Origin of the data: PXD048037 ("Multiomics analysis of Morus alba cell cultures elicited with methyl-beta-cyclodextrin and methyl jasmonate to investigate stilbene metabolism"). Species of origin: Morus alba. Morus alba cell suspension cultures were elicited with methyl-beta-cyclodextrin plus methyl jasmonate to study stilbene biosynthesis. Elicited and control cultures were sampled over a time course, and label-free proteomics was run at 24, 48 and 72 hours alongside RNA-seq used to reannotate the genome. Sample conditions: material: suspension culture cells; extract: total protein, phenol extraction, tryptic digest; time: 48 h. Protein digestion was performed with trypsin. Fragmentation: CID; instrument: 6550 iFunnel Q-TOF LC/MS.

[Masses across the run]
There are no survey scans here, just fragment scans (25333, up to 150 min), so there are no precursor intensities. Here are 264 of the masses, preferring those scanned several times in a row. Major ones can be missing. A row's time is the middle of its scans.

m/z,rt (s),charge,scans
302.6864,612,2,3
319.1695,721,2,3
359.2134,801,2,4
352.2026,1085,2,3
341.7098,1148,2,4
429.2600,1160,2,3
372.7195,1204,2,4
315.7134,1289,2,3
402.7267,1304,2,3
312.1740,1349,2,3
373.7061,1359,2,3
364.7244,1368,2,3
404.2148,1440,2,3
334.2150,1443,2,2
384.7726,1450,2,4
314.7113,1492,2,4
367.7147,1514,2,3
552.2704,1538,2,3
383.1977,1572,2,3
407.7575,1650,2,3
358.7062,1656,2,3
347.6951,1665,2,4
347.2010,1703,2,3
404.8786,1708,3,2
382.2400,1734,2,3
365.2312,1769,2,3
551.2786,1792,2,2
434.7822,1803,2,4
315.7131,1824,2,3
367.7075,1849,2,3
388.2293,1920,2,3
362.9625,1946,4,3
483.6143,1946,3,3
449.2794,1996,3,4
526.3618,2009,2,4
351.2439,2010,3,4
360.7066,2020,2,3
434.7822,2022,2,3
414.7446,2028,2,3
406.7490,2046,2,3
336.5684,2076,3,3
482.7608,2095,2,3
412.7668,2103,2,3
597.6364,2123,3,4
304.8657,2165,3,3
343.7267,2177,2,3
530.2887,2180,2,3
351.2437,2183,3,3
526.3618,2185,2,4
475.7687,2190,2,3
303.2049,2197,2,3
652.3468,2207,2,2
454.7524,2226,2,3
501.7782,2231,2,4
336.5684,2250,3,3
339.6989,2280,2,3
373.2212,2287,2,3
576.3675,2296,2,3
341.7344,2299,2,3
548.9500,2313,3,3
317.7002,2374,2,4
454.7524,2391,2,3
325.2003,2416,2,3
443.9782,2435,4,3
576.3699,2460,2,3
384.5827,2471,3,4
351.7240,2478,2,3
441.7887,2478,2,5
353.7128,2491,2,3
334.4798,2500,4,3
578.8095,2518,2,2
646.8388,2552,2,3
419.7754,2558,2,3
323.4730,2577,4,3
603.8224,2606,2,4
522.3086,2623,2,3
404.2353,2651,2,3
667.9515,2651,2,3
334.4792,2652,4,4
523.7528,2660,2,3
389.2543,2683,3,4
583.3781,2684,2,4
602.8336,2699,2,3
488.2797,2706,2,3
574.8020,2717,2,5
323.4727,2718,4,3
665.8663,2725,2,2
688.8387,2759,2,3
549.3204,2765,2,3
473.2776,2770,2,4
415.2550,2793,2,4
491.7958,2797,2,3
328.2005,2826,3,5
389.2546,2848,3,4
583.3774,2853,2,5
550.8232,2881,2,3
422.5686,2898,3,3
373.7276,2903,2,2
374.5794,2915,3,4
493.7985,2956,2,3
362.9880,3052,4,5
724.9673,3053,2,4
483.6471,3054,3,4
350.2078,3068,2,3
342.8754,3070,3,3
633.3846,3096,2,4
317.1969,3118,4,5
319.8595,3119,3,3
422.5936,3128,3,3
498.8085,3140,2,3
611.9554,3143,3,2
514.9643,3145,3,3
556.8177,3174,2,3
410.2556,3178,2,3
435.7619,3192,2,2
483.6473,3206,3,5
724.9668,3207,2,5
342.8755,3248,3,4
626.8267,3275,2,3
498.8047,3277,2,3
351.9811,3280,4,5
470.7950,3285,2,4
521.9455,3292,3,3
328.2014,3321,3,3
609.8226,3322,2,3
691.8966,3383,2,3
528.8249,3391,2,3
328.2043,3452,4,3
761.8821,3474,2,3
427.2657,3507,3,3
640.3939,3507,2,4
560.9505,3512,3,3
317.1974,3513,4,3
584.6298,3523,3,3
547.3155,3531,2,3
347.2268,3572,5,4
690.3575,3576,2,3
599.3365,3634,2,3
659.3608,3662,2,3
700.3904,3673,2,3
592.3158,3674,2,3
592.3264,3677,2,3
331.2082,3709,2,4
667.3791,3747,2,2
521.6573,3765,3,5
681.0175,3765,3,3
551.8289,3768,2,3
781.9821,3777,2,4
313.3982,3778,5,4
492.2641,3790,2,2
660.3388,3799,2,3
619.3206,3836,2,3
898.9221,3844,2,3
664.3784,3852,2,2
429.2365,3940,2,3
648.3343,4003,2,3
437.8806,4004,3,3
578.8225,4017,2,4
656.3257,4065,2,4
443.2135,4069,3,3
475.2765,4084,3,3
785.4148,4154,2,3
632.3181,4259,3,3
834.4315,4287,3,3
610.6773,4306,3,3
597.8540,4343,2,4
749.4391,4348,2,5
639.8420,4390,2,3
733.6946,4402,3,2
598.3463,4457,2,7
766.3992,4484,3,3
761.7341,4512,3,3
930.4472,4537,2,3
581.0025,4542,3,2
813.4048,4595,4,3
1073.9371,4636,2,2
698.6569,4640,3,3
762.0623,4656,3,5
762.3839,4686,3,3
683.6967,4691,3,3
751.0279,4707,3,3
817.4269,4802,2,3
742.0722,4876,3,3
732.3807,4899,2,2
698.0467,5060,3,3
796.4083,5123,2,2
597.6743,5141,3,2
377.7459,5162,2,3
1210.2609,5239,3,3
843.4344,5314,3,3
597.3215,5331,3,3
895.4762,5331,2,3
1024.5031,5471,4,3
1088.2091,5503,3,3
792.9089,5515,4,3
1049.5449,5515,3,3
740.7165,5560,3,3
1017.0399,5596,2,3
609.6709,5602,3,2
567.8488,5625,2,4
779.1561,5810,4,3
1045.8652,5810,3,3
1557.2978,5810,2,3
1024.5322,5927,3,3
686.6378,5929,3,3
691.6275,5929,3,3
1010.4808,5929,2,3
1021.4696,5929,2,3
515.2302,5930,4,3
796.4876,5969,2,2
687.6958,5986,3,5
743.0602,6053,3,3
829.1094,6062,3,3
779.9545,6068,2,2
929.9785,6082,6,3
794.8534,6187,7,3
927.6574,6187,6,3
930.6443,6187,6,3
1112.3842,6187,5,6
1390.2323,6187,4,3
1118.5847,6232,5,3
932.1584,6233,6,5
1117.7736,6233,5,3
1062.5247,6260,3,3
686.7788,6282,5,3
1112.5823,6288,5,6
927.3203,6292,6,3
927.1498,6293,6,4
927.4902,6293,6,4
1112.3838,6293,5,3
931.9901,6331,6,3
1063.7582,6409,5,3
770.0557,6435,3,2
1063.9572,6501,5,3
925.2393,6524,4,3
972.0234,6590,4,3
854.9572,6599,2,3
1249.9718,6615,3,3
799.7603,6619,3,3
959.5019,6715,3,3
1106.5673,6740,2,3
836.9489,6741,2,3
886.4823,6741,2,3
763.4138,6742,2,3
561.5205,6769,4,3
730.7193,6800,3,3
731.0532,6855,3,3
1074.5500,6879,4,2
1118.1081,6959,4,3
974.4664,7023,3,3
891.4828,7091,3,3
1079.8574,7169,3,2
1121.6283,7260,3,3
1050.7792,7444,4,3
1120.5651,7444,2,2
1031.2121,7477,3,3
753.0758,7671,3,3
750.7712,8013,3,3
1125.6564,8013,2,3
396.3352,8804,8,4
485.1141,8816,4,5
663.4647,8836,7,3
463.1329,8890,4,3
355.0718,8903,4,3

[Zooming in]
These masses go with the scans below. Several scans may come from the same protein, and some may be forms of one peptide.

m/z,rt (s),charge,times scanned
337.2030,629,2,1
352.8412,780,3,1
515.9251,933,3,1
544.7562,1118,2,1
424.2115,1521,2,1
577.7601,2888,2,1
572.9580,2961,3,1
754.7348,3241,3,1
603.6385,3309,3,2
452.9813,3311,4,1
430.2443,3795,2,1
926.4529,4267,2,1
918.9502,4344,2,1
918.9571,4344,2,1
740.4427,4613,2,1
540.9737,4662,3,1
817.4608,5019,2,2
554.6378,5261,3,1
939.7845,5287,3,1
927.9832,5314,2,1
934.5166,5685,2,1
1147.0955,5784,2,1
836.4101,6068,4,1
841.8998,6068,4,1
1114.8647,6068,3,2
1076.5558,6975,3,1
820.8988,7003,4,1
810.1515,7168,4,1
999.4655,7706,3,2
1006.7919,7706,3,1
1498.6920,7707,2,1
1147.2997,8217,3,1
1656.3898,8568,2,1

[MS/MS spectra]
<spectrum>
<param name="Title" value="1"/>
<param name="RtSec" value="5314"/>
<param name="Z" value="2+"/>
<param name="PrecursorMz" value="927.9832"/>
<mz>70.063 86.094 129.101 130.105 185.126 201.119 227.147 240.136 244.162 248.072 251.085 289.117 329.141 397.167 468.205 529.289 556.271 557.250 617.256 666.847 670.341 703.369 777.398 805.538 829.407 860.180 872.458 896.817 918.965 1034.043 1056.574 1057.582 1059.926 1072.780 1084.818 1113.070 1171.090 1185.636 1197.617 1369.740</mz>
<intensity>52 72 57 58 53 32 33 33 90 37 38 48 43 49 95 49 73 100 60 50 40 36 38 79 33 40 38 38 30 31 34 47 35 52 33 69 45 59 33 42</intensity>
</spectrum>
Proposed sequence: (+27.99)-LGESAAIEALKEWGQPK
Confidence: unlikely
Competing matches: (+27.99)-LGESAAIEAIKEWGQPK - unlikely
From: Chalcone synthase 3 (CHS3, A0A0M3STX2, Morus alba), if the peptide is right
Peak labels for the first candidate: 70.06 is imm(P), 86.09 is imm(L/I), 129.10 is y1-H2O, 244.16 is y2, 397.17 is b4-H2O, 468.21 is b5-H2O, 557.25 is b6, 670.34 is b7, 872.46 is y7, 918.97 is prec-H2O 2+, 1056.57 is y9, 1185.64 is y10, 1369.74 is y12

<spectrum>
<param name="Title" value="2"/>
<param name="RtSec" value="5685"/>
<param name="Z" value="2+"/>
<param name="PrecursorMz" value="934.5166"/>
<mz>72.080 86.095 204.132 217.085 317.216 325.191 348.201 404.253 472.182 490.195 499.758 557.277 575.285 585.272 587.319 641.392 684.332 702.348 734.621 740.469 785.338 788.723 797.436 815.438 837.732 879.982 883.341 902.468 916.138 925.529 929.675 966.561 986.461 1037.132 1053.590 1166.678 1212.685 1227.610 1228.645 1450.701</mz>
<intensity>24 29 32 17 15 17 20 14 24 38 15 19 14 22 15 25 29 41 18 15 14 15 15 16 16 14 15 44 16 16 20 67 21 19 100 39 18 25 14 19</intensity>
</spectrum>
Proposed sequence: DCGLTIVLSPEVPNLIGK
Confidence: probable
Competing matches: none in contention
From: Chalcone synthase 3 (CHS3, A0A0M3STX2, Morus alba)
Peak labels: 72.08 is imm(V), 86.10 is imm(L/I), 204.13 is y2, 317.22 is y3, 472.18 is b5-H2O, 490.20 is b5, 585.27 is b6-H2O, 641.39 is y6, 684.33 is b7-H2O, 702.35 is b7, 740.47 is y7, 797.44 is b8-H2O, 815.44 is b8, 902.47 is b9, 966.56 is y9, 1053.59 is y10, 1166.68 is y11, 1227.61 is b12

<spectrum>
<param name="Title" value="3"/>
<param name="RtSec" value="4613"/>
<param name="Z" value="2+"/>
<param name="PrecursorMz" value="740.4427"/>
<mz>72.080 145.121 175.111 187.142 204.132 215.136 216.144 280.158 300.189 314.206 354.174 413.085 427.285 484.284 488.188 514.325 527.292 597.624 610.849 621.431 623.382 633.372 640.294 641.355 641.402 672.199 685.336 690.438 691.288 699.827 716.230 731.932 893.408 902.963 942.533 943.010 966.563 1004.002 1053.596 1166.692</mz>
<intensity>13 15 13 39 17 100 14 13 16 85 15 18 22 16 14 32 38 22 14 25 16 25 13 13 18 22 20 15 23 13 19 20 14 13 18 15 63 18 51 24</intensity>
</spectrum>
Compared with scan 2, the neutral mass is about 388.15 Da lighter. Recurring here: that scan's y2, y6, y9, y10 and y11. Shifted by that mass: scan 2's b7 to 314.21 (b3 here), b8 to 427.29 (b4 here), b9 to 514.33 (b5 here).
Proposed sequence: TIVLSPEVPNLIGK
Confidence: likely
Competing matches: none in contention
From: Chalcone synthase 3 (CHS3, A0A0M3STX2, Morus alba), if the peptide is right
Peak labels: 72.08 is imm(V), 187.14 is a2, 204.13 is y2, 215.14 is b2, 300.19 is y3-NH3, 314.21 is b3, 427.29 is b4, 514.33 is b5, 527.29 is y10 2+, 633.37 is y12 2+, 641.40 is y6, 731.93 is prec-NH3 2+, 966.56 is y9, 1053.60 is y10, 1166.69 is y11

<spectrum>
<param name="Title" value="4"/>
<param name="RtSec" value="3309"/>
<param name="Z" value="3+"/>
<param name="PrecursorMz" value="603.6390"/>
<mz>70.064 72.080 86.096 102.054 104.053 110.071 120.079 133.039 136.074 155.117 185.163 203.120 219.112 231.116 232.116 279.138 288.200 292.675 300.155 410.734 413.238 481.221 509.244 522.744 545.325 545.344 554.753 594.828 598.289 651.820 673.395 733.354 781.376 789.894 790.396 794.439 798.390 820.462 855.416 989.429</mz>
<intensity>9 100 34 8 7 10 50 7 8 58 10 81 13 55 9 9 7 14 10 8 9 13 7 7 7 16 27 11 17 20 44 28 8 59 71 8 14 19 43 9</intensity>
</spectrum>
Proposed sequence: VMLYHQGC(+57.02)FAGGTVLR
Confidence: confident
Competing matches: none in contention
From: Chalcone synthase 3 (CHS3, A0A0M3STX2, Morus alba)
Peak labels: 72.08 is imm(V), 86.10 is imm(L/I), 104.05 is imm(M), 110.07 is imm(H), 120.08 is imm(F), 136.07 is imm(Y), 203.12 is a2, 219.11 is int FA, 231.12 is b2, 288.20 is y2, 292.68 is y6-H2O 2+, 410.73 is y8 2+, 545.34 is y5, 651.82 is y12 2+, 673.40 is y7, 733.35 is y13 2+, 781.38 is y14-NH3 2+, 789.89 is y14 2+, 790.40 is y14 2+ 13C, 820.46 is y8, 855.42 is y15 2+, 989.43 is b8

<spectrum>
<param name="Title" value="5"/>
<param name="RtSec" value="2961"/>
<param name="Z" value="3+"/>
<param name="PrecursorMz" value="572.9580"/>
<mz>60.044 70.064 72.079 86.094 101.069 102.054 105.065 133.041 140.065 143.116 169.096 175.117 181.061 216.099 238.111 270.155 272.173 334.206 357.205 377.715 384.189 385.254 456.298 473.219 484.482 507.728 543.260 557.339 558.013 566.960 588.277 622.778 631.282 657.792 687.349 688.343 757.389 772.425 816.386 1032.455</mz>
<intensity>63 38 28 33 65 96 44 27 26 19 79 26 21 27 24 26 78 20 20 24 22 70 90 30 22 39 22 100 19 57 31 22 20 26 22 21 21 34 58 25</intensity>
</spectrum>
Proposed sequence: APTNGFVEESQTAIPR
Confidence: confident
Competing matches: none in contention
From: Chalcone synthase 3 (CHS3, A0A0M3STX2, Morus alba)
Peak labels: 60.04 is imm(S), 70.06 is imm(P), 72.08 is imm(V), 86.09 is imm(L/I), 101.07 is imm(Q), 102.05 is imm(E), 169.10 is b2, 175.12 is y1, 216.10 is int TN, 272.17 is y2, 377.72 is y7-H2O 2+, 384.19 is b4, 385.25 is y3, 456.30 is y4, 557.34 is y5, 566.96 is prec-H2O 3+, 588.28 is b6, 687.35 is b7, 772.43 is y7, 816.39 is b8, 1032.46 is b10

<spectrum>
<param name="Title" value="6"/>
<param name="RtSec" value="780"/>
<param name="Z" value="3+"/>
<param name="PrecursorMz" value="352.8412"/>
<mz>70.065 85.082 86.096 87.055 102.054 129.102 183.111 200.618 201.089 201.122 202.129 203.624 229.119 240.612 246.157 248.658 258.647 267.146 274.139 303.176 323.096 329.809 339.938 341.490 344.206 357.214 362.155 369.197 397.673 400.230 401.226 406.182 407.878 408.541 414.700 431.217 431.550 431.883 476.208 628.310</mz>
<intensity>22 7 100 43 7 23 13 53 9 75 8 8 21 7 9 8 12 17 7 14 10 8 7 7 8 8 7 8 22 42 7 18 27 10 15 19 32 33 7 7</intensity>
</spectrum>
Proposed sequence: DLAENNPGAR
Confidence: confident
Competing matches: none in contention
From: Chalcone synthase 3 (CHS3, A0A0M3STX2, Morus alba)
Peak labels: 70.07 is imm(P), 86.10 is imm(L/I), 87.06 is imm(N), 102.05 is imm(E), 200.62 is y4 2+, 201.12 is a2, 229.12 is b2, 246.16 is y2, 303.18 is y3, 400.23 is y4, 406.18 is y8-NH3 2+, 414.70 is y8 2+, 628.31 is y6

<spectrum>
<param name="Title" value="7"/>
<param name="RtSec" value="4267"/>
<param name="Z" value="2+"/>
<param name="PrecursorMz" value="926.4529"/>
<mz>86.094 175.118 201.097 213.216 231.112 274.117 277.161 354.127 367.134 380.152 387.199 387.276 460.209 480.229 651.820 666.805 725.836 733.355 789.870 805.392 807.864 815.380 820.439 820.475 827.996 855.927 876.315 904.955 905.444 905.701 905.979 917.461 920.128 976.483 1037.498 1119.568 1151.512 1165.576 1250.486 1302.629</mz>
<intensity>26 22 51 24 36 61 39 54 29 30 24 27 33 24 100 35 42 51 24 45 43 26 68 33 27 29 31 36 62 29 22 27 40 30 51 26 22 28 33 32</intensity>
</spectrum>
Relative to scan 4, this peptide measures about 43.00 Da heavier. Recurring here: that scan's y8, y12 2+ and y13 2+. Moved by the same mass: that scan's b2 to 274.12.
Proposed sequence: (+43.01)-VMLYHQGC(+57.02)FAGGTVLR
Confidence: possible
Competing matches: none in contention
From: Chalcone synthase 3 (CHS3, A0A0M3STX2, Morus alba), if the peptide is right
Peak labels: 86.09 is imm(L/I), 175.12 is y1, 274.12 is b2, 387.20 is b3, 387.28 is y3, 651.82 is y12 2+, 733.36 is y13 2+, 815.38 is b6, 820.48 is y8, 917.46 is prec-H2O 2+, 1165.58 is y11, 1302.63 is y12

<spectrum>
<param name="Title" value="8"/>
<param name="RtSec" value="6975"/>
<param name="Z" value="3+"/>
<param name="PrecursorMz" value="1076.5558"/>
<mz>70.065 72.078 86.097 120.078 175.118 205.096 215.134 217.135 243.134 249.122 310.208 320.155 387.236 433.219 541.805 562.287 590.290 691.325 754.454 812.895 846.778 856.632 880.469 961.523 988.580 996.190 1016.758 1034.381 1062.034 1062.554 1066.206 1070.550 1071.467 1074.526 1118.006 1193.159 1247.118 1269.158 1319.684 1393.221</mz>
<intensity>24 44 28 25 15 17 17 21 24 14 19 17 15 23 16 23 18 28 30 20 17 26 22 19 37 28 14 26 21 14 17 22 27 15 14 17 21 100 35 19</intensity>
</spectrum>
Proposed sequence: LEEAFTPFGISDWNSLFWVPHPGGAAILR
Confidence: probable
Competing matches: none in contention
From: Chalcone synthase 3 (CHS3, A0A0M3STX2, Morus alba)
Peak labels: 70.07 is imm(P), 72.08 is imm(V), 86.10 is imm(L/I), 120.08 is imm(F), 175.12 is y1, 205.10 is int FG, 243.13 is b2, 249.12 is int FT, 562.29 is a5, 590.29 is b5, 691.33 is b6, 754.45 is y8, 988.58 is y10, 1062.03 is y19 2+, 1070.55 is prec-H2O 3+, 1269.16 is y23 2+, 1319.68 is y24 2+, 1393.22 is y25 2+

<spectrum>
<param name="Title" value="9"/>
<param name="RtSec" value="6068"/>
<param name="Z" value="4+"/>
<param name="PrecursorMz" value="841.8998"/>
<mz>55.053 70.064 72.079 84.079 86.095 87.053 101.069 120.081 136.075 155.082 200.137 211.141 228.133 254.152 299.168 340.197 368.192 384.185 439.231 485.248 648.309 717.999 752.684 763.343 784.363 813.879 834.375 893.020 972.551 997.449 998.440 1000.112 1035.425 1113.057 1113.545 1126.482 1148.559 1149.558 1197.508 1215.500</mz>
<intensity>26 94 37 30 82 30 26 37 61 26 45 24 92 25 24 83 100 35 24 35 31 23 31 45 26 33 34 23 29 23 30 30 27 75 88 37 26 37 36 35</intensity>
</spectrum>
Proposed sequence: no confident match

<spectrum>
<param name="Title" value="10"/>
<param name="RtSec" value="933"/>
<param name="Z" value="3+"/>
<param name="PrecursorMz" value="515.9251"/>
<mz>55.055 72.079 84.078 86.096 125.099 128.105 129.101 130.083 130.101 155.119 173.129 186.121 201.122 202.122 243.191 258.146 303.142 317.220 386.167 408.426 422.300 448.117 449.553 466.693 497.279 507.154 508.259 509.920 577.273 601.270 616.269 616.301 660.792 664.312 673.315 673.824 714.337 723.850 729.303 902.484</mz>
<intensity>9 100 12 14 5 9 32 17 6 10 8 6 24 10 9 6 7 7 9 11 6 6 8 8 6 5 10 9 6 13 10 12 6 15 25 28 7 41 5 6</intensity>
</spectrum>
Proposed sequence: VTNSEHMTELKEK
Confidence: probable
Competing matches: none in contention
From: Chalcone synthase 3 (CHS3, A0A0M3STX2, Morus alba)
Peak labels: 72.08 is imm(V), 86.10 is imm(L/I), 129.10 is y1-H2O, 130.08 is y1-NH3, 173.13 is a2, 201.12 is b2, 258.15 is y2-H2O, 508.26 is y8 2+, 509.92 is prec-H2O 3+, 616.30 is y10 2+, 664.31 is y11-H2O 2+, 673.32 is y11 2+, 723.85 is y12 2+

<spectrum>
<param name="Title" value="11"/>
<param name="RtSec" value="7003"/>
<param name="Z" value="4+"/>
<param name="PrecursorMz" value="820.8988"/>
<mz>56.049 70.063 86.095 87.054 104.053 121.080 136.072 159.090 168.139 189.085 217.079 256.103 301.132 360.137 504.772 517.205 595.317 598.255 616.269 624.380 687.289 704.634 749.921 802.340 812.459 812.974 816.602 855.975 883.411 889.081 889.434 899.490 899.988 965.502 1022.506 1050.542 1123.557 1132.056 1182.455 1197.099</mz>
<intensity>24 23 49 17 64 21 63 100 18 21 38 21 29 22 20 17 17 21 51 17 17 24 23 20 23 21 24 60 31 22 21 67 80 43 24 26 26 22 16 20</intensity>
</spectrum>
Proposed sequence: DTWNVWSEYGNMSSATVFFILNQMRKR
Confidence: probable
Competing matches: none in contention
From: Chalcone synthase 3 (CHS3, A0A0M3STX2, Morus alba)
Peak labels: 86.10 is imm(L/I), 87.05 is imm(N), 104.05 is imm(M), 159.09 is imm(W), 189.09 is a2, 217.08 is b2, 517.21 is b4, 598.26 is b5-H2O, 616.27 is b5, 802.34 is b6, 812.46 is y13 2+, 855.98 is y14 2+, 899.49 is y15 2+, 899.99 is y15 2+ 13C, 1050.54 is y18 2+, 1123.56 is y19-NH3 2+

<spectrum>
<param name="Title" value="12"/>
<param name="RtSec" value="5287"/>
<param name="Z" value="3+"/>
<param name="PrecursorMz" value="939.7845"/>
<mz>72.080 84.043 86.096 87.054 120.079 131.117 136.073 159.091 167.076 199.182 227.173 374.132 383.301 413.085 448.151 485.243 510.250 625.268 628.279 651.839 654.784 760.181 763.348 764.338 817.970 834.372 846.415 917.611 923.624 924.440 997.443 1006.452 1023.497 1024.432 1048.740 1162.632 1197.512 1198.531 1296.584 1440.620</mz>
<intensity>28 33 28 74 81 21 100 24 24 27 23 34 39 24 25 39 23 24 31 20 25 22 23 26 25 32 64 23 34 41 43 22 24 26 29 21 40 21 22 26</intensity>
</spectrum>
Proposed sequence: ILAIGTSNPSNYFNQAEYADYYFR
Confidence: probable
Competing matches: none in contention
From: Chalcone synthase 3 (CHS3, A0A0M3STX2, Morus alba)
Peak labels: 84.04 is imm(E-H2O), 86.10 is imm(L/I), 87.05 is imm(N), 120.08 is imm(F), 136.07 is imm(Y), 199.18 is a2, 227.17 is b2, 485.24 is y3, 654.78 is y10-NH3 2+, 763.35 is y5, 834.37 is y6, 997.44 is y7, 1024.43 is y16 2+, 1197.51 is y9

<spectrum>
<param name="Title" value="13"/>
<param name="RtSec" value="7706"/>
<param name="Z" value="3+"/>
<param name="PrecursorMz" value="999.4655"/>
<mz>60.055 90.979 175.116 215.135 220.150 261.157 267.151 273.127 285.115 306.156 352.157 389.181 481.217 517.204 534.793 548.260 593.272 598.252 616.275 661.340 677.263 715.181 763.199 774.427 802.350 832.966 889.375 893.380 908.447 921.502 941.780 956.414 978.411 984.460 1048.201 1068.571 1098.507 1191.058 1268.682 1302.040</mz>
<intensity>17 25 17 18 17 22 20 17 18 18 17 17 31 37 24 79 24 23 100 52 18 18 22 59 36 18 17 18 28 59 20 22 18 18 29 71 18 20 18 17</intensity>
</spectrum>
Against scan 11, this peptide measures about 284.19 Da lighter. Shared peaks include scan 11's b4, b5 and b6. Shifted by that mass, divided by the ion's charge: scan 11's y18 2+ to 908.45 (y16 2+ here).
Proposed sequence: DTWNVWSEYGNMSSATVFFILNQMR
Confidence: confident
Competing matches: none in contention
From: Chalcone synthase 3 (CHS3, A0A0M3STX2, Morus alba)
Peak labels: 175.12 is y1, 261.16 is int FI, 306.16 is y2, 517.20 is b4, 534.79 is y8 2+, 548.26 is y4, 598.25 is b5-H2O, 616.28 is b5, 661.34 is y5, 774.43 is y6, 802.35 is b6, 889.38 is b7, 908.45 is y16 2+, 921.50 is y7, 1068.57 is y8, 1191.06 is y20 2+, 1268.68 is y10

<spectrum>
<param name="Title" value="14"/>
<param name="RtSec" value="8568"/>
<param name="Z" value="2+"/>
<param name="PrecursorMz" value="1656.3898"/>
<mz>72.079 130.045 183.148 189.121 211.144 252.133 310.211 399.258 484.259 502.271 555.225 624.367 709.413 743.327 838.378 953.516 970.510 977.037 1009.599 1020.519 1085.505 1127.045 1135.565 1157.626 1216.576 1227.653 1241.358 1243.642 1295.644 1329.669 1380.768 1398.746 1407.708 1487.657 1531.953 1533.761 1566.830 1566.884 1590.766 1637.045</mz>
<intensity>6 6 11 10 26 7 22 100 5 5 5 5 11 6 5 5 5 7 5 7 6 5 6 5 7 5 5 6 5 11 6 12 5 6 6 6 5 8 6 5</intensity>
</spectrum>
Proposed sequence: STTGDGLEWGVLLGFGPGLTVETVVLQSVPIVA
Confidence: possible
Competing matches: none in contention
From: Chalcone synthase 3 (CHS3, A0A0M3STX2, Morus alba), if the peptide is right
Peak labels: 72.08 is imm(V), 183.15 is int PI-CO, 189.12 is y2, 211.14 is int PI, 310.21 is int VPI, 399.26 is y4, 743.33 is b8-H2O, 1085.51 is b11-H2O, 1216.58 is b12, 1329.67 is b13, 1533.76 is b15, 1590.77 is b16

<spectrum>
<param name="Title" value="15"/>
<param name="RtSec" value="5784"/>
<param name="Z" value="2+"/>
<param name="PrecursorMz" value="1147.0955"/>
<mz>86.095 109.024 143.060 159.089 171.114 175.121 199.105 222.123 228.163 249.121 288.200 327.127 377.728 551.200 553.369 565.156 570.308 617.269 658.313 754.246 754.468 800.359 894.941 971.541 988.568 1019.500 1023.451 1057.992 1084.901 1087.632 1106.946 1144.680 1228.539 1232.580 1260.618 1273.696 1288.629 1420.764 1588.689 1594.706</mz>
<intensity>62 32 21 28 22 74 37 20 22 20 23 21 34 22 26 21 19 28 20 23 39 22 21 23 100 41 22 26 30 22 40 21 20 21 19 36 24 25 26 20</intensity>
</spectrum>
Against scan 8, this peptide measures about 934.47 Da lighter. The peaks in common include scan 8's y1, y8 and y10.
Proposed sequence: GISDWNSLFWVPHPGGAAILR
Confidence: probable
Competing matches: none in contention
From: Chalcone synthase 3 (CHS3, A0A0M3STX2, Morus alba)
Peak labels: 86.10 is imm(L/I), 159.09 is imm(W), 171.11 is b2, 175.12 is y1, 288.20 is y2, 754.47 is y8, 971.54 is y10-NH3, 988.57 is y10, 1087.63 is y11, 1273.70 is y12, 1420.76 is y13

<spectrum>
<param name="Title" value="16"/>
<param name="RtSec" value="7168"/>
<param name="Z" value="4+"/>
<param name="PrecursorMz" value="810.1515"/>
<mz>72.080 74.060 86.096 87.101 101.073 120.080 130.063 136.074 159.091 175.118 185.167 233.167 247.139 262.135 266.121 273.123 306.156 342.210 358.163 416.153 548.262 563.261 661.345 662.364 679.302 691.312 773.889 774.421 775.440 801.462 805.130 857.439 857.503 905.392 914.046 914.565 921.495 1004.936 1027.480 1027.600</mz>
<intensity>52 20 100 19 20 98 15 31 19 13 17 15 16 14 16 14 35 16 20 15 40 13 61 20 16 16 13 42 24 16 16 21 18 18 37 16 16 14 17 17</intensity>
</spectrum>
Relative to scan 13, the neutral mass is about 241.20 Da heavier. Shared peaks include scan 13's y1, y2, y4, y5, y6 and y7.
Proposed sequence: LKDTWNVWSEYGNMSSATVFFILNQMR
Confidence: probable
Competing matches: none in contention
From: Chalcone synthase 3 (CHS3, A0A0M3STX2, Morus alba)
Peak labels: 72.08 is imm(V), 74.06 is imm(T), 86.10 is imm(L/I), 87.10 is imm(L/I) 13C, 120.08 is imm(F), 136.07 is imm(Y), 159.09 is imm(W), 175.12 is y1, 266.12 is y4-NH3 2+, 306.16 is y2, 548.26 is y4, 661.35 is y5, 774.42 is y6, 857.44 is b7, 921.50 is y7

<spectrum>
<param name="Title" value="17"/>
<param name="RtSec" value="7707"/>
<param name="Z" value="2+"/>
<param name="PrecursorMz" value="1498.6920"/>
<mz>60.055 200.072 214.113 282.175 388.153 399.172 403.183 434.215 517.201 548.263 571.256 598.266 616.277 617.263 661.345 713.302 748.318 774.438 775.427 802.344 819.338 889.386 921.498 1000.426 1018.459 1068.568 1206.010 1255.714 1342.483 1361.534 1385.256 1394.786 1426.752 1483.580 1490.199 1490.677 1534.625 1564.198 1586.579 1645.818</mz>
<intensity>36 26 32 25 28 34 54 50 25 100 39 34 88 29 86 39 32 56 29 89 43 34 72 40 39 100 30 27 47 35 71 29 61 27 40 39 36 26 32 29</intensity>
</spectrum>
The same neutral mass as scan 13, at another charge and at about the same time. The peaks in common include scan 13's b5, b6, b7, y4, y5, y6, y7 and y8.
Proposed sequence: DTWNVWSEYGNMSSATVFFILNQMR
Confidence: confident
Competing matches: none in contention
From: Chalcone synthase 3 (CHS3, A0A0M3STX2, Morus alba)
Peak labels: 434.22 is y3, 517.20 is b4, 548.26 is y4, 598.27 is b5-H2O, 616.28 is b5, 661.35 is y5, 774.44 is y6, 802.34 is b6, 889.39 is b7, 921.50 is y7, 1000.43 is b8-H2O, 1068.57 is y8, 1426.75 is y12, 1483.58 is b12, 1490.20 is prec-NH3 2+

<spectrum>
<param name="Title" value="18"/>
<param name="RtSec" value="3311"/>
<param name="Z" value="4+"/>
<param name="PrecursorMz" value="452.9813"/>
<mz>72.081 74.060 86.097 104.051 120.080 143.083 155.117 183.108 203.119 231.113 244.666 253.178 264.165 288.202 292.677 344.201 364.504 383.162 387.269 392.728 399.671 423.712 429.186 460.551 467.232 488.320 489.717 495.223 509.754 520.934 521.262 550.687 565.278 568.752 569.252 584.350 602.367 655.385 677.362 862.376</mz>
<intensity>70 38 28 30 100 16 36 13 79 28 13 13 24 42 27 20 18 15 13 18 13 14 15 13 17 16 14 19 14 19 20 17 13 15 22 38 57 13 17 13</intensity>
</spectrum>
Proposed sequence: VMLYHQGC(+57.02)FAGGTVLR
Confidence: confident
Competing matches: none in contention
From: Chalcone synthase 3 (CHS3, A0A0M3STX2, Morus alba)
Peak labels: 72.08 is imm(V), 74.06 is imm(T), 86.10 is imm(L/I), 104.05 is imm(M), 120.08 is imm(F), 203.12 is a2, 231.11 is b2, 244.67 is y4 2+, 264.17 is y5-H2O 2+, 288.20 is y2, 292.68 is y6-H2O 2+, 344.20 is b3, 387.27 is y3, 488.32 is y4, 495.22 is b8 2+, 568.75 is b9 2+, 584.35 is y6-H2O, 602.37 is y6, 655.39 is y7-H2O

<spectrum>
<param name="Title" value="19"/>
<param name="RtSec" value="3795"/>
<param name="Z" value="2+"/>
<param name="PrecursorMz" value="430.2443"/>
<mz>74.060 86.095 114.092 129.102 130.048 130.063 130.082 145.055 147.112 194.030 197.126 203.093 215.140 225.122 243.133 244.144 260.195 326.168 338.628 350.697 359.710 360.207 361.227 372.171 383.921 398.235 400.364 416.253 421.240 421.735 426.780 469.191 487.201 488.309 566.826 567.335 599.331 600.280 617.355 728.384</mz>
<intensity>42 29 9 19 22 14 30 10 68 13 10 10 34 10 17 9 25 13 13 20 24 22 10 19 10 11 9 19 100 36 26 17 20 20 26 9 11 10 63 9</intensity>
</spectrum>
Proposed sequence: LT(+27.99)EDILK
Confidence: unlikely
Competing matches: (+27.99)-LTEDILK - unlikely; ELEDILK - unlikely
From: Chalcone synthase 3 (CHS3, A0A0M3STX2, Morus alba), if the peptide is right
Peak labels for the first candidate: 86.10 is imm(L/I), 129.10 is y1-H2O, 147.11 is y1, 215.14 is a2, 225.12 is b2-H2O, 243.13 is b2, 260.20 is y2, 372.17 is b3, 421.24 is prec-H2O 2+, 421.74 is prec-NH3 2+, 469.19 is b4-H2O, 487.20 is b4, 488.31 is y4, 599.33 is y5-H2O, 600.28 is b5, 617.36 is y5, 728.38 is y6-H2O

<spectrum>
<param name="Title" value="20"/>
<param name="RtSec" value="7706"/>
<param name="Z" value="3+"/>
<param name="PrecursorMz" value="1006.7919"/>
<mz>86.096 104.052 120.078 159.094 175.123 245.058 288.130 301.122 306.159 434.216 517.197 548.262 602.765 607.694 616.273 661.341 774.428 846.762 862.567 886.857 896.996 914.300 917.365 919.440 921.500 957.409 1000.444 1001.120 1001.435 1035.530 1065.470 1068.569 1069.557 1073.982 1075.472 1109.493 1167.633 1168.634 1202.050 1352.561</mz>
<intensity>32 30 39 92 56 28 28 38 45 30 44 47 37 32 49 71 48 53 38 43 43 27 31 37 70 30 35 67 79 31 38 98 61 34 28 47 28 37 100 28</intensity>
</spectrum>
Proposed sequence: unassigned

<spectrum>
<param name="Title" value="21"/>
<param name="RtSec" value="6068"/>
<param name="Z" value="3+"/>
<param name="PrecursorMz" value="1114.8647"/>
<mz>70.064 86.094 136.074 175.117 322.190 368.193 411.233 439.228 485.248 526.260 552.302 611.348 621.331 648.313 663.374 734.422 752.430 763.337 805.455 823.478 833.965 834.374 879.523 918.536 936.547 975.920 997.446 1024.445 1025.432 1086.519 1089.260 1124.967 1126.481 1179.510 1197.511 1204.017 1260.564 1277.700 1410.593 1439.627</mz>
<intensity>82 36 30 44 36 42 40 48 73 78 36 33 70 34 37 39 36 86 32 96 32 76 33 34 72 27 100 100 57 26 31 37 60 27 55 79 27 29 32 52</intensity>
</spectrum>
Compared with scan 12, this peptide measures about 525.24 Da heavier. The peaks in common include scan 12's y3, y5, y6, y7, y9 and y16 2+. Moved by the same mass: that scan's b2 to 752.43 (b9 here).
Proposed sequence: GGPGVASILAIGTSNPSNYFNQAEYADYYFR
Confidence: confident
Competing matches: none in contention
From: Chalcone synthase 3 (CHS3, A0A0M3STX2, Morus alba)
Peak labels: 70.06 is imm(P), 86.09 is imm(L/I), 136.07 is imm(Y), 175.12 is y1, 322.19 is y2, 368.19 is b5, 411.23 is a6, 439.23 is b6, 485.25 is y3, 526.26 is b7, 621.33 is b8-H2O, 648.31 is y4, 734.42 is b9-H2O, 752.43 is b9, 763.34 is y5, 805.46 is b10-H2O, 823.48 is b10, 834.37 is y6, 918.54 is b11-H2O, 936.55 is b11, 975.92 is y15 2+, 997.45 is y7, 1024.45 is y16 2+, 1124.97 is y18 2+, 1126.48 is y8, 1179.51 is y9-H2O, 1197.51 is y9, 1204.02 is y20 2+, 1260.56 is y21 2+, 1277.70 is b15-H2O, 1439.63 is y11

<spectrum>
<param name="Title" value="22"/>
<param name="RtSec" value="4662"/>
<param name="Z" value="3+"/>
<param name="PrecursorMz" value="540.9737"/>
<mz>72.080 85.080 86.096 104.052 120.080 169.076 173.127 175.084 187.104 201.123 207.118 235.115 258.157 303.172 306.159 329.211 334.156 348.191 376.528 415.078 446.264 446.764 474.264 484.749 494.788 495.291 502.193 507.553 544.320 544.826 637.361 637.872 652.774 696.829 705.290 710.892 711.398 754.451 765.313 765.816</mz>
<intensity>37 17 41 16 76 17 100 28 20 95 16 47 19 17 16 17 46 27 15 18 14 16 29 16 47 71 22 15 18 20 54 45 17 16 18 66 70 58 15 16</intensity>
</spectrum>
Proposed sequence: SLFWVPHPGGAAILR
Confidence: confident
Competing matches: none in contention
From: Chalcone synthase 3 (CHS3, A0A0M3STX2, Morus alba)
Peak labels: 72.08 is imm(V), 86.10 is imm(L/I), 120.08 is imm(F), 173.13 is a2, 201.12 is b2, 306.16 is int FW-CO, 329.21 is y7 2+, 334.16 is int FW, 348.19 is b3, 446.26 is y9 2+, 446.76 is y9 2+ 13C, 474.26 is y13 3+, 494.79 is y10 2+, 544.32 is y11 2+, 544.83 is y11 2+ 13C, 637.36 is y12 2+, 710.89 is y13 2+, 711.40 is y13 2+ 13C, 754.45 is y8

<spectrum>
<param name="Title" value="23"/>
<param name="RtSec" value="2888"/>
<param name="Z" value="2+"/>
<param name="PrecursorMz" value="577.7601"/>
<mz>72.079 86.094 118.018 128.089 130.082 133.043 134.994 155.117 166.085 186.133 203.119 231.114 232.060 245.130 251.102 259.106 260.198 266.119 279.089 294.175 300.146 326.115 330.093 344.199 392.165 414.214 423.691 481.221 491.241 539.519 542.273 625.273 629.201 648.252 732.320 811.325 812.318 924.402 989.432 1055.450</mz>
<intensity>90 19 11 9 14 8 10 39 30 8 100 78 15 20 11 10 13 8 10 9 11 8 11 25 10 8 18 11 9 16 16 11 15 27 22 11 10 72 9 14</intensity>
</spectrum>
Proposed sequence: VMLYHQGC(+57.02)F
Confidence: confident
Competing matches: none in contention
From: Chalcone synthase 3 (CHS3, A0A0M3STX2, Morus alba)
Peak labels: 72.08 is imm(V), 86.09 is imm(L/I), 133.04 is imm(C(cam)), 166.09 is y1, 203.12 is a2, 231.11 is b2, 245.13 is int ML, 326.12 is y2, 344.20 is b3, 414.21 is int LYH, 542.27 is int LYHQ, 648.25 is y5, 811.33 is y6, 924.40 is y7, 989.43 is b8, 1055.45 is y8

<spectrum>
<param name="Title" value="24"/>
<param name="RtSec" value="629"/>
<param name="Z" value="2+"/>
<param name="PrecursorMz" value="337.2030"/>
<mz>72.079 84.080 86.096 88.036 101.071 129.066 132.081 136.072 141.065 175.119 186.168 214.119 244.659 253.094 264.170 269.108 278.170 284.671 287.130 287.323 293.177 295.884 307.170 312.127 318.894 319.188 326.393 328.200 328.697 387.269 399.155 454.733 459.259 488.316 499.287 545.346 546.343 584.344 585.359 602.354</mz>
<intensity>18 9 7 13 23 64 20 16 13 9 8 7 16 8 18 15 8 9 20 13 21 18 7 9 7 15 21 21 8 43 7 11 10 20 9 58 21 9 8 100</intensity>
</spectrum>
Compared with scan 18, the neutral mass is about 1135.50 Da lighter. Recurring here: scan 18's y3, y4, y4 2+ and y6.
Proposed sequence: AGGTVLR
Confidence: probable
Competing matches: none in contention
From: Chalcone synthase 3 (CHS3, A0A0M3STX2, Morus alba)
Peak labels: 72.08 is imm(V), 86.10 is imm(L/I), 101.07 is a2, 129.07 is b2, 175.12 is y1, 244.66 is y4 2+, 264.17 is y5-H2O 2+, 287.13 is b4, 293.18 is y6-NH3 2+, 328.20 is prec-H2O 2+, 387.27 is y3, 488.32 is y4, 499.29 is b6, 545.35 is y5, 584.34 is y6-H2O, 602.35 is y6

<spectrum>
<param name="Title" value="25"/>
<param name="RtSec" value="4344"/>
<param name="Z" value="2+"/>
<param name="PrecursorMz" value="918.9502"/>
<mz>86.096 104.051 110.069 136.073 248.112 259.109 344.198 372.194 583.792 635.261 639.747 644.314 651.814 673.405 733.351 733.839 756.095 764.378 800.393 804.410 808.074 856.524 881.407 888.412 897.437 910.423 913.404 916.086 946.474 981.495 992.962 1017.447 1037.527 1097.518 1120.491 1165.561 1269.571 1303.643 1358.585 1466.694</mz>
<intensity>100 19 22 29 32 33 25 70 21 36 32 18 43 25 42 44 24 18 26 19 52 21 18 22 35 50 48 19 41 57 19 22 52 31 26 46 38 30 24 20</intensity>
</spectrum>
Proposed sequence: (+27.99)-VMLYHQGC(+57.02)FAGGTVLR
Confidence: unlikely
Competing matches: none in contention
From: Chalcone synthase 3 (CHS3, A0A0M3STX2, Morus alba), if the peptide is right
Peak labels: 86.10 is imm(L/I), 104.05 is imm(M), 110.07 is imm(H), 136.07 is imm(Y), 259.11 is b2, 344.20 is a3, 372.19 is b3, 651.81 is y12 2+, 673.41 is y7, 733.35 is y13 2+, 910.42 is prec-NH3 2+, 1017.45 is b8, 1037.53 is y10, 1165.56 is y11

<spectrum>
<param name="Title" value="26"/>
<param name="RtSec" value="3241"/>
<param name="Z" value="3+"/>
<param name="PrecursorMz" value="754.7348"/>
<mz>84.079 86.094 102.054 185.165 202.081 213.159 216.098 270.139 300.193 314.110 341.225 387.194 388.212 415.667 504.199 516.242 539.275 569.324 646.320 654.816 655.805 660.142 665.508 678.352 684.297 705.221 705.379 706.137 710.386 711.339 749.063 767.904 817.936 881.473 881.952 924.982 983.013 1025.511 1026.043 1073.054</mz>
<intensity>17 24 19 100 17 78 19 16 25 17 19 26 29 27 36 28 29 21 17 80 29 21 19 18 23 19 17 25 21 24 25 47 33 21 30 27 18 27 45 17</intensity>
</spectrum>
Proposed sequence: LVSNSQVILPNSENT(+27.99)VGGHLR
Confidence: unlikely
Competing matches: LVSNSQVILPNS(+27.99)ENTVGGHLR - unlikely
From: Chalcone synthase 3 (CHS3, A0A0M3STX2, Morus alba), if the peptide is right
Peak labels for the first candidate: 102.05 is imm(E), 185.17 is a2, 202.08 is int SN, 213.16 is b2, 216.10 is int SQ, 300.19 is b3, 654.82 is y12 2+, 710.39 is b7-H2O, 749.06 is prec-NH3 3+, 767.90 is y14 2+, 924.98 is y17 2+, 1025.51 is y19 2+

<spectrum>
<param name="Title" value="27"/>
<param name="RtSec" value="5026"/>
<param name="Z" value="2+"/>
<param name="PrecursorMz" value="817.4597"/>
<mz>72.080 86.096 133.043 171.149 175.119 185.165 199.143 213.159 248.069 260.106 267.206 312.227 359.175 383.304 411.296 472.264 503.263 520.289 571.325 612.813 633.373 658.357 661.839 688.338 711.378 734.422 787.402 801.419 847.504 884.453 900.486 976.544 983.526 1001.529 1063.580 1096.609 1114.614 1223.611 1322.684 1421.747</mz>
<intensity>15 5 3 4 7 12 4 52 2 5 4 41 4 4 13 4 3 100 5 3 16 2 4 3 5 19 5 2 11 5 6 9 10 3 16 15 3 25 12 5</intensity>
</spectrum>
Proposed sequence: VLVVC(+57.02)SELTIPTFR
Confidence: probable
Competing matches: none in contention
From: Chalcone synthase 3 (CHS3, A0A0M3STX2, Morus alba)
Peak labels: 72.08 is imm(V), 86.10 is imm(L/I), 133.04 is imm(C(cam)), 171.15 is int VV-CO, 175.12 is y1, 185.17 is a2, 199.14 is int VV, 213.16 is b2, 248.07 is int C(+57.02)S, 260.11 is int VC(+57.02), 312.23 is b3, 359.18 is int VVC(+57.02), 383.30 is a4, 411.30 is b4, 503.26 is y4-NH3, 520.29 is y4, 571.33 is b5, 633.37 is y5, 658.36 is b6, 661.84 is y11 2+, 711.38 is y12 2+, 734.42 is y6, 787.40 is b7, 847.50 is y7, 900.49 is b8, 976.54 is y8, 983.53 is b9-H2O, 1001.53 is b9, 1063.58 is y9, 1096.61 is b10-H2O, 1114.61 is b10, 1223.61 is y10, 1322.68 is y11, 1421.75 is y12

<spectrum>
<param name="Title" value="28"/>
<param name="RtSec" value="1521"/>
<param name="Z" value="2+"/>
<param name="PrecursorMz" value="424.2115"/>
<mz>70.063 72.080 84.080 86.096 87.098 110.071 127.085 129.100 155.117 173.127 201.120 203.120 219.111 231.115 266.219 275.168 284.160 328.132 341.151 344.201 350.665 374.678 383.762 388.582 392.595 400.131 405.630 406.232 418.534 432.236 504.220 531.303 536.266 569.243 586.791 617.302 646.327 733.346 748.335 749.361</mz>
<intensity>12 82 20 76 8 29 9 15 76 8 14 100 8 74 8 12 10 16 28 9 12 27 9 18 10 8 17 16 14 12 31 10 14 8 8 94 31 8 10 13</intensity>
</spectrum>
Relative to scan 23, this peptide measures about 307.10 Da lighter. Shared peaks include scan 23's b2 and b3. Moved by the same mass: that scan's y5 to 341.15 (y3 here), y6 to 504.22 (y4 here), y7 to 617.30 (y5 here), y8 to 748.34 (y6 here).
Proposed sequence: VMLYHQG
Confidence: probable
Competing matches: none in contention
From: Chalcone synthase 3 (CHS3, A0A0M3STX2, Morus alba)
Peak labels: 72.08 is imm(V), 86.10 is imm(L/I), 110.07 is imm(H), 203.12 is a2, 231.12 is b2, 341.15 is y3, 344.20 is b3, 374.68 is y6 2+, 504.22 is y4, 617.30 is y5, 748.34 is y6

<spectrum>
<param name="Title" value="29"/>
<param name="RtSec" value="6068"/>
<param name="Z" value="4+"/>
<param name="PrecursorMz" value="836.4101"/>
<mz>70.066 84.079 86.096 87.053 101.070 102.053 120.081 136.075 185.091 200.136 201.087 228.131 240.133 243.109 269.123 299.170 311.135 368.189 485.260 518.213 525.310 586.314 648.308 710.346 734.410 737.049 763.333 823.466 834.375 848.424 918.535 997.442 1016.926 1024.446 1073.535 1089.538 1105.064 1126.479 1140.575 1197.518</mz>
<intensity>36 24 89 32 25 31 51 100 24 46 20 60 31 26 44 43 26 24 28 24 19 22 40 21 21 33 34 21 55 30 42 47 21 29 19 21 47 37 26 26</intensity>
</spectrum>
Same neutral mass as scan 21, at another charge and at about the same time. Recurring here: scan 21's y3, y4, y5, y6, y7, y8, y9 and y16 2+.
Proposed sequence: GGPGVASILAIGTSNPSNYFNQAEYADYYFR
Confidence: probable
Competing matches: none in contention
From: Chalcone synthase 3 (CHS3, A0A0M3STX2, Morus alba)
Peak labels: 70.07 is imm(P), 86.10 is imm(L/I), 87.05 is imm(N), 101.07 is imm(Q), 102.05 is imm(E), 120.08 is imm(F), 136.08 is imm(Y), 185.09 is int PS, 201.09 is int AE, 228.13 is int GVA, 243.11 is int NQ, 269.12 is b4, 368.19 is b5, 485.26 is y3, 648.31 is y4, 734.41 is b9-H2O, 763.33 is y5, 823.47 is b10, 834.38 is y6, 918.54 is b11-H2O, 997.44 is y7, 1024.45 is y16 2+, 1126.48 is y8, 1197.52 is y9

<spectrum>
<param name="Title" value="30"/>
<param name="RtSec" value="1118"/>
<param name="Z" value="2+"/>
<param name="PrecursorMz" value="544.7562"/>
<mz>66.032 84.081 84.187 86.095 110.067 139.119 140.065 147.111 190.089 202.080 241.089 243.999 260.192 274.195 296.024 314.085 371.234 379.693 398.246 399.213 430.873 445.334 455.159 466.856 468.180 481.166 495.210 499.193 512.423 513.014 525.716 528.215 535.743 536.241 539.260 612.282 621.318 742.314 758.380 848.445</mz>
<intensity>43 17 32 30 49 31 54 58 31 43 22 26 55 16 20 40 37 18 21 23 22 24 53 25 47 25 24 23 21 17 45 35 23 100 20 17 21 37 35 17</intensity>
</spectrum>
Proposed sequence: NSEHMTELK
Confidence: confident
Competing matches: none in contention
From: Chalcone synthase 3 (CHS3, A0A0M3STX2, Morus alba)
Peak labels: 84.08 is imm(K-NH3), 86.10 is imm(L/I), 110.07 is imm(H), 147.11 is y1, 202.08 is b2, 260.19 is y2, 379.69 is y6 2+, 468.18 is b4, 499.19 is int EHMT, 535.74 is prec-H2O 2+, 536.24 is prec-NH3 2+, 621.32 is y5, 758.38 is y6

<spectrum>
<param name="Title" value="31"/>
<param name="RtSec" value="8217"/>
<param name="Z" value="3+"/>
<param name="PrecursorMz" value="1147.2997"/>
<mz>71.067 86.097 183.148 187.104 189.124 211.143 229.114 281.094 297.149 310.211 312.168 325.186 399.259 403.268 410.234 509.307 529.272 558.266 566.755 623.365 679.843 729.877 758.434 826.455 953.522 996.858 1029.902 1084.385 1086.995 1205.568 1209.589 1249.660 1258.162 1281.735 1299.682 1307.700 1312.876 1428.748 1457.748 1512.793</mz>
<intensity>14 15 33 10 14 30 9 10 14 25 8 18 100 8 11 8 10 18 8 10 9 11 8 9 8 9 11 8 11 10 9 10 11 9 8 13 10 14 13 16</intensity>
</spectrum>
Proposed sequence: KSTTGDGLEWGVLLGFGPGLTVETVVLQSVPIVA
Confidence: possible
Competing matches: none in contention
From: Chalcone synthase 3 (CHS3, A0A0M3STX2, Morus alba), if the peptide is right
Peak labels: 86.10 is imm(L/I), 189.12 is y2, 310.21 is int VPI, 325.19 is int GPGL, 399.26 is y4, 1249.66 is b25-NH3 2+, 1258.16 is b25 2+, 1307.70 is b26 2+, 1457.75 is b14, 1512.79 is b30-NH3 2+

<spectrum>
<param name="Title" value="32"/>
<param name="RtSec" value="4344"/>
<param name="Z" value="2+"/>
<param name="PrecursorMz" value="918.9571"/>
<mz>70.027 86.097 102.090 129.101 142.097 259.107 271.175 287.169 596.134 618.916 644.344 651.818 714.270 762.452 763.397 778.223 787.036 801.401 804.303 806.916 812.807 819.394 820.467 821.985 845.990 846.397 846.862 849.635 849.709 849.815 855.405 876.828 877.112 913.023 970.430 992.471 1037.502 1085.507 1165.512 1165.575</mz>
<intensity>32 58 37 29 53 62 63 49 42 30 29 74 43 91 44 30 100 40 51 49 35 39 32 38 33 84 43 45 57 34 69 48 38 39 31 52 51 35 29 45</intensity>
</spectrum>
Proposed sequence: (+27.99)-VMLYHQGC(+57.02)FAGGTVLR
Confidence: unlikely
Competing matches: none in contention
From: Chalcone synthase 3 (CHS3, A0A0M3STX2, Morus alba), if the peptide is right
Peak labels: 86.10 is imm(L/I), 259.11 is b2, 271.18 is y2-NH3, 651.82 is y12 2+, 820.47 is y8, 846.40 is y15-H2O 2+, 855.41 is y15 2+, 1037.50 is y10, 1165.58 is y11

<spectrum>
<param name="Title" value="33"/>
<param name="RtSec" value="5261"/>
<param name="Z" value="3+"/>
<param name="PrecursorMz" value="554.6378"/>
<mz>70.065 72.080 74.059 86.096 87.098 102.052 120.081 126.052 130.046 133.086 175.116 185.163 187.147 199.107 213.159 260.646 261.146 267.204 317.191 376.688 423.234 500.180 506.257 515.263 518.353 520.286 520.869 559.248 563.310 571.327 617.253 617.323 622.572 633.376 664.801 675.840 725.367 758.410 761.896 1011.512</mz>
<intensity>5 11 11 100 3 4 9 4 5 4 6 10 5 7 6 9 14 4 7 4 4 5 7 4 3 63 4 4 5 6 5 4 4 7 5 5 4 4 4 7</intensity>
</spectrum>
Compared with scan 27, this peptide measures about 27.99 Da heavier. Recurring here: scan 27's b2, b5, y1, y4 and y5. Moved by the same mass, divided by the ion's charge: that scan's y11 2+ to 675.84, y12 2+ to 725.37.
Proposed sequence: VLVVC(+57.02)S(+27.99)ELTIPTFR
Confidence: possible
Competing matches: VLVVC(+57.02)SELT(+27.99)IPTFR - unlikely
From: Chalcone synthase 3 (CHS3, A0A0M3STX2, Morus alba)
Peak labels for the first candidate: 70.07 is imm(P), 72.08 is imm(V), 74.06 is imm(T), 86.10 is imm(L/I), 87.10 is imm(L/I) 13C, 120.08 is imm(F), 175.12 is y1, 185.16 is a2, 199.11 is int PT, 213.16 is b2, 260.65 is y4 2+, 317.19 is y5 2+, 423.23 is y3, 520.29 is y4, 571.33 is b5, 633.38 is y5, 675.84 is y11 2+, 725.37 is y12 2+, 1011.51 is b9-H2O

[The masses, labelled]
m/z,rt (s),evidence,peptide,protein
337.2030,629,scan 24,AGGTVLR,CHS3
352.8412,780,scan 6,DLAENNPGAR,CHS3
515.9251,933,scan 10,VTNSEHMTELKEK,CHS3
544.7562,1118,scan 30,NSEHMTELK,CHS3
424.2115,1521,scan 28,VMLYHQG,CHS3
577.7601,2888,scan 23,VMLYHQGC(+57.02)F,CHS3
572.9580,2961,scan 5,APTNGFVEESQTAIPR,CHS3
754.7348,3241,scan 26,LVSNSQVILPNSENT(+27.99)VGGHLR (only a guess),"CHS3, if the peptide is right"
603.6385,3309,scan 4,VMLYHQGC(+57.02)FAGGTVLR,CHS3
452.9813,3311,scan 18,VMLYHQGC(+57.02)FAGGTVLR,CHS3
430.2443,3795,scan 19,LT(+27.99)EDILK (only a guess),"CHS3, if the peptide is right"
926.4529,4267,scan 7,(+43.01)-VMLYHQGC(+57.02)FAGGTVLR (uncertain),"CHS3, if the peptide is right"
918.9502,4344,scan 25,(+27.99)-VMLYHQGC(+57.02)FAGGTVLR (only a guess),"CHS3, if the peptide is right"
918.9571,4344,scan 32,(+27.99)-VMLYHQGC(+57.02)FAGGTVLR (only a guess),"CHS3, if the peptide is right"
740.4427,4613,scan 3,TIVLSPEVPNLIGK (uncertain),"CHS3, if the peptide is right"
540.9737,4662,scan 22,SLFWVPHPGGAAILR,CHS3
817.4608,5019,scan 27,VLVVC(+57.02)SELTIPTFR,CHS3
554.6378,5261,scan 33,VLVVC(+57.02)S(+27.99)ELTIPTFR (site uncertain),CHS3
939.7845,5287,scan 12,ILAIGTSNPSNYFNQAEYADYYFR,CHS3
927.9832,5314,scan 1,(+27.99)-LGESAAIEALKEWGQPK (only a guess),"CHS3, if the peptide is right"
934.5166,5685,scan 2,DCGLTIVLSPEVPNLIGK,CHS3
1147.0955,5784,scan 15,GISDWNSLFWVPHPGGAAILR,CHS3
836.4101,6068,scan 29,GGPGVASILAIGTSNPSNYFNQAEYADYYFR,CHS3
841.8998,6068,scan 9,unknown,-
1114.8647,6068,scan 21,GGPGVASILAIGTSNPSNYFNQAEYADYYFR,CHS3
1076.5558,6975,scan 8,LEEAFTPFGISDWNSLFWVPHPGGAAILR,CHS3
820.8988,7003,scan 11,DTWNVWSEYGNMSSATVFFILNQMRKR,CHS3
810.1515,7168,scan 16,LKDTWNVWSEYGNMSSATVFFILNQMR,CHS3
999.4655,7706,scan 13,DTWNVWSEYGNMSSATVFFILNQMR,CHS3
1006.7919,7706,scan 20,unknown,-
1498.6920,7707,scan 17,DTWNVWSEYGNMSSATVFFILNQMR,CHS3
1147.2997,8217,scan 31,KSTTGDGLEWGVLLGFGPGLTVETVVLQSVPIVA (uncertain),"CHS3, if the peptide is right"
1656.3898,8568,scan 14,STTGDGLEWGVLLGFGPGLTVETVVLQSVPIVA (uncertain),"CHS3, if the peptide is right"

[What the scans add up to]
- Scans 2, 4, 5, 6, 8, 10, 11, 12, 13, 15, 16, 17, 18, 21, 22, 23, 24, 27, 28, 29, 30 and 33: 18 peptides of Chalcone synthase 3 (CHS3, A0A0M3STX2, Morus alba). These scans cover residues 2-61, 163-178, 182-205, 268-285, 291-319 and 332-360 of its 399 residues. Scans 1, 3, 7, 14, 19, 25, 26, 31 and 32 may belong here too.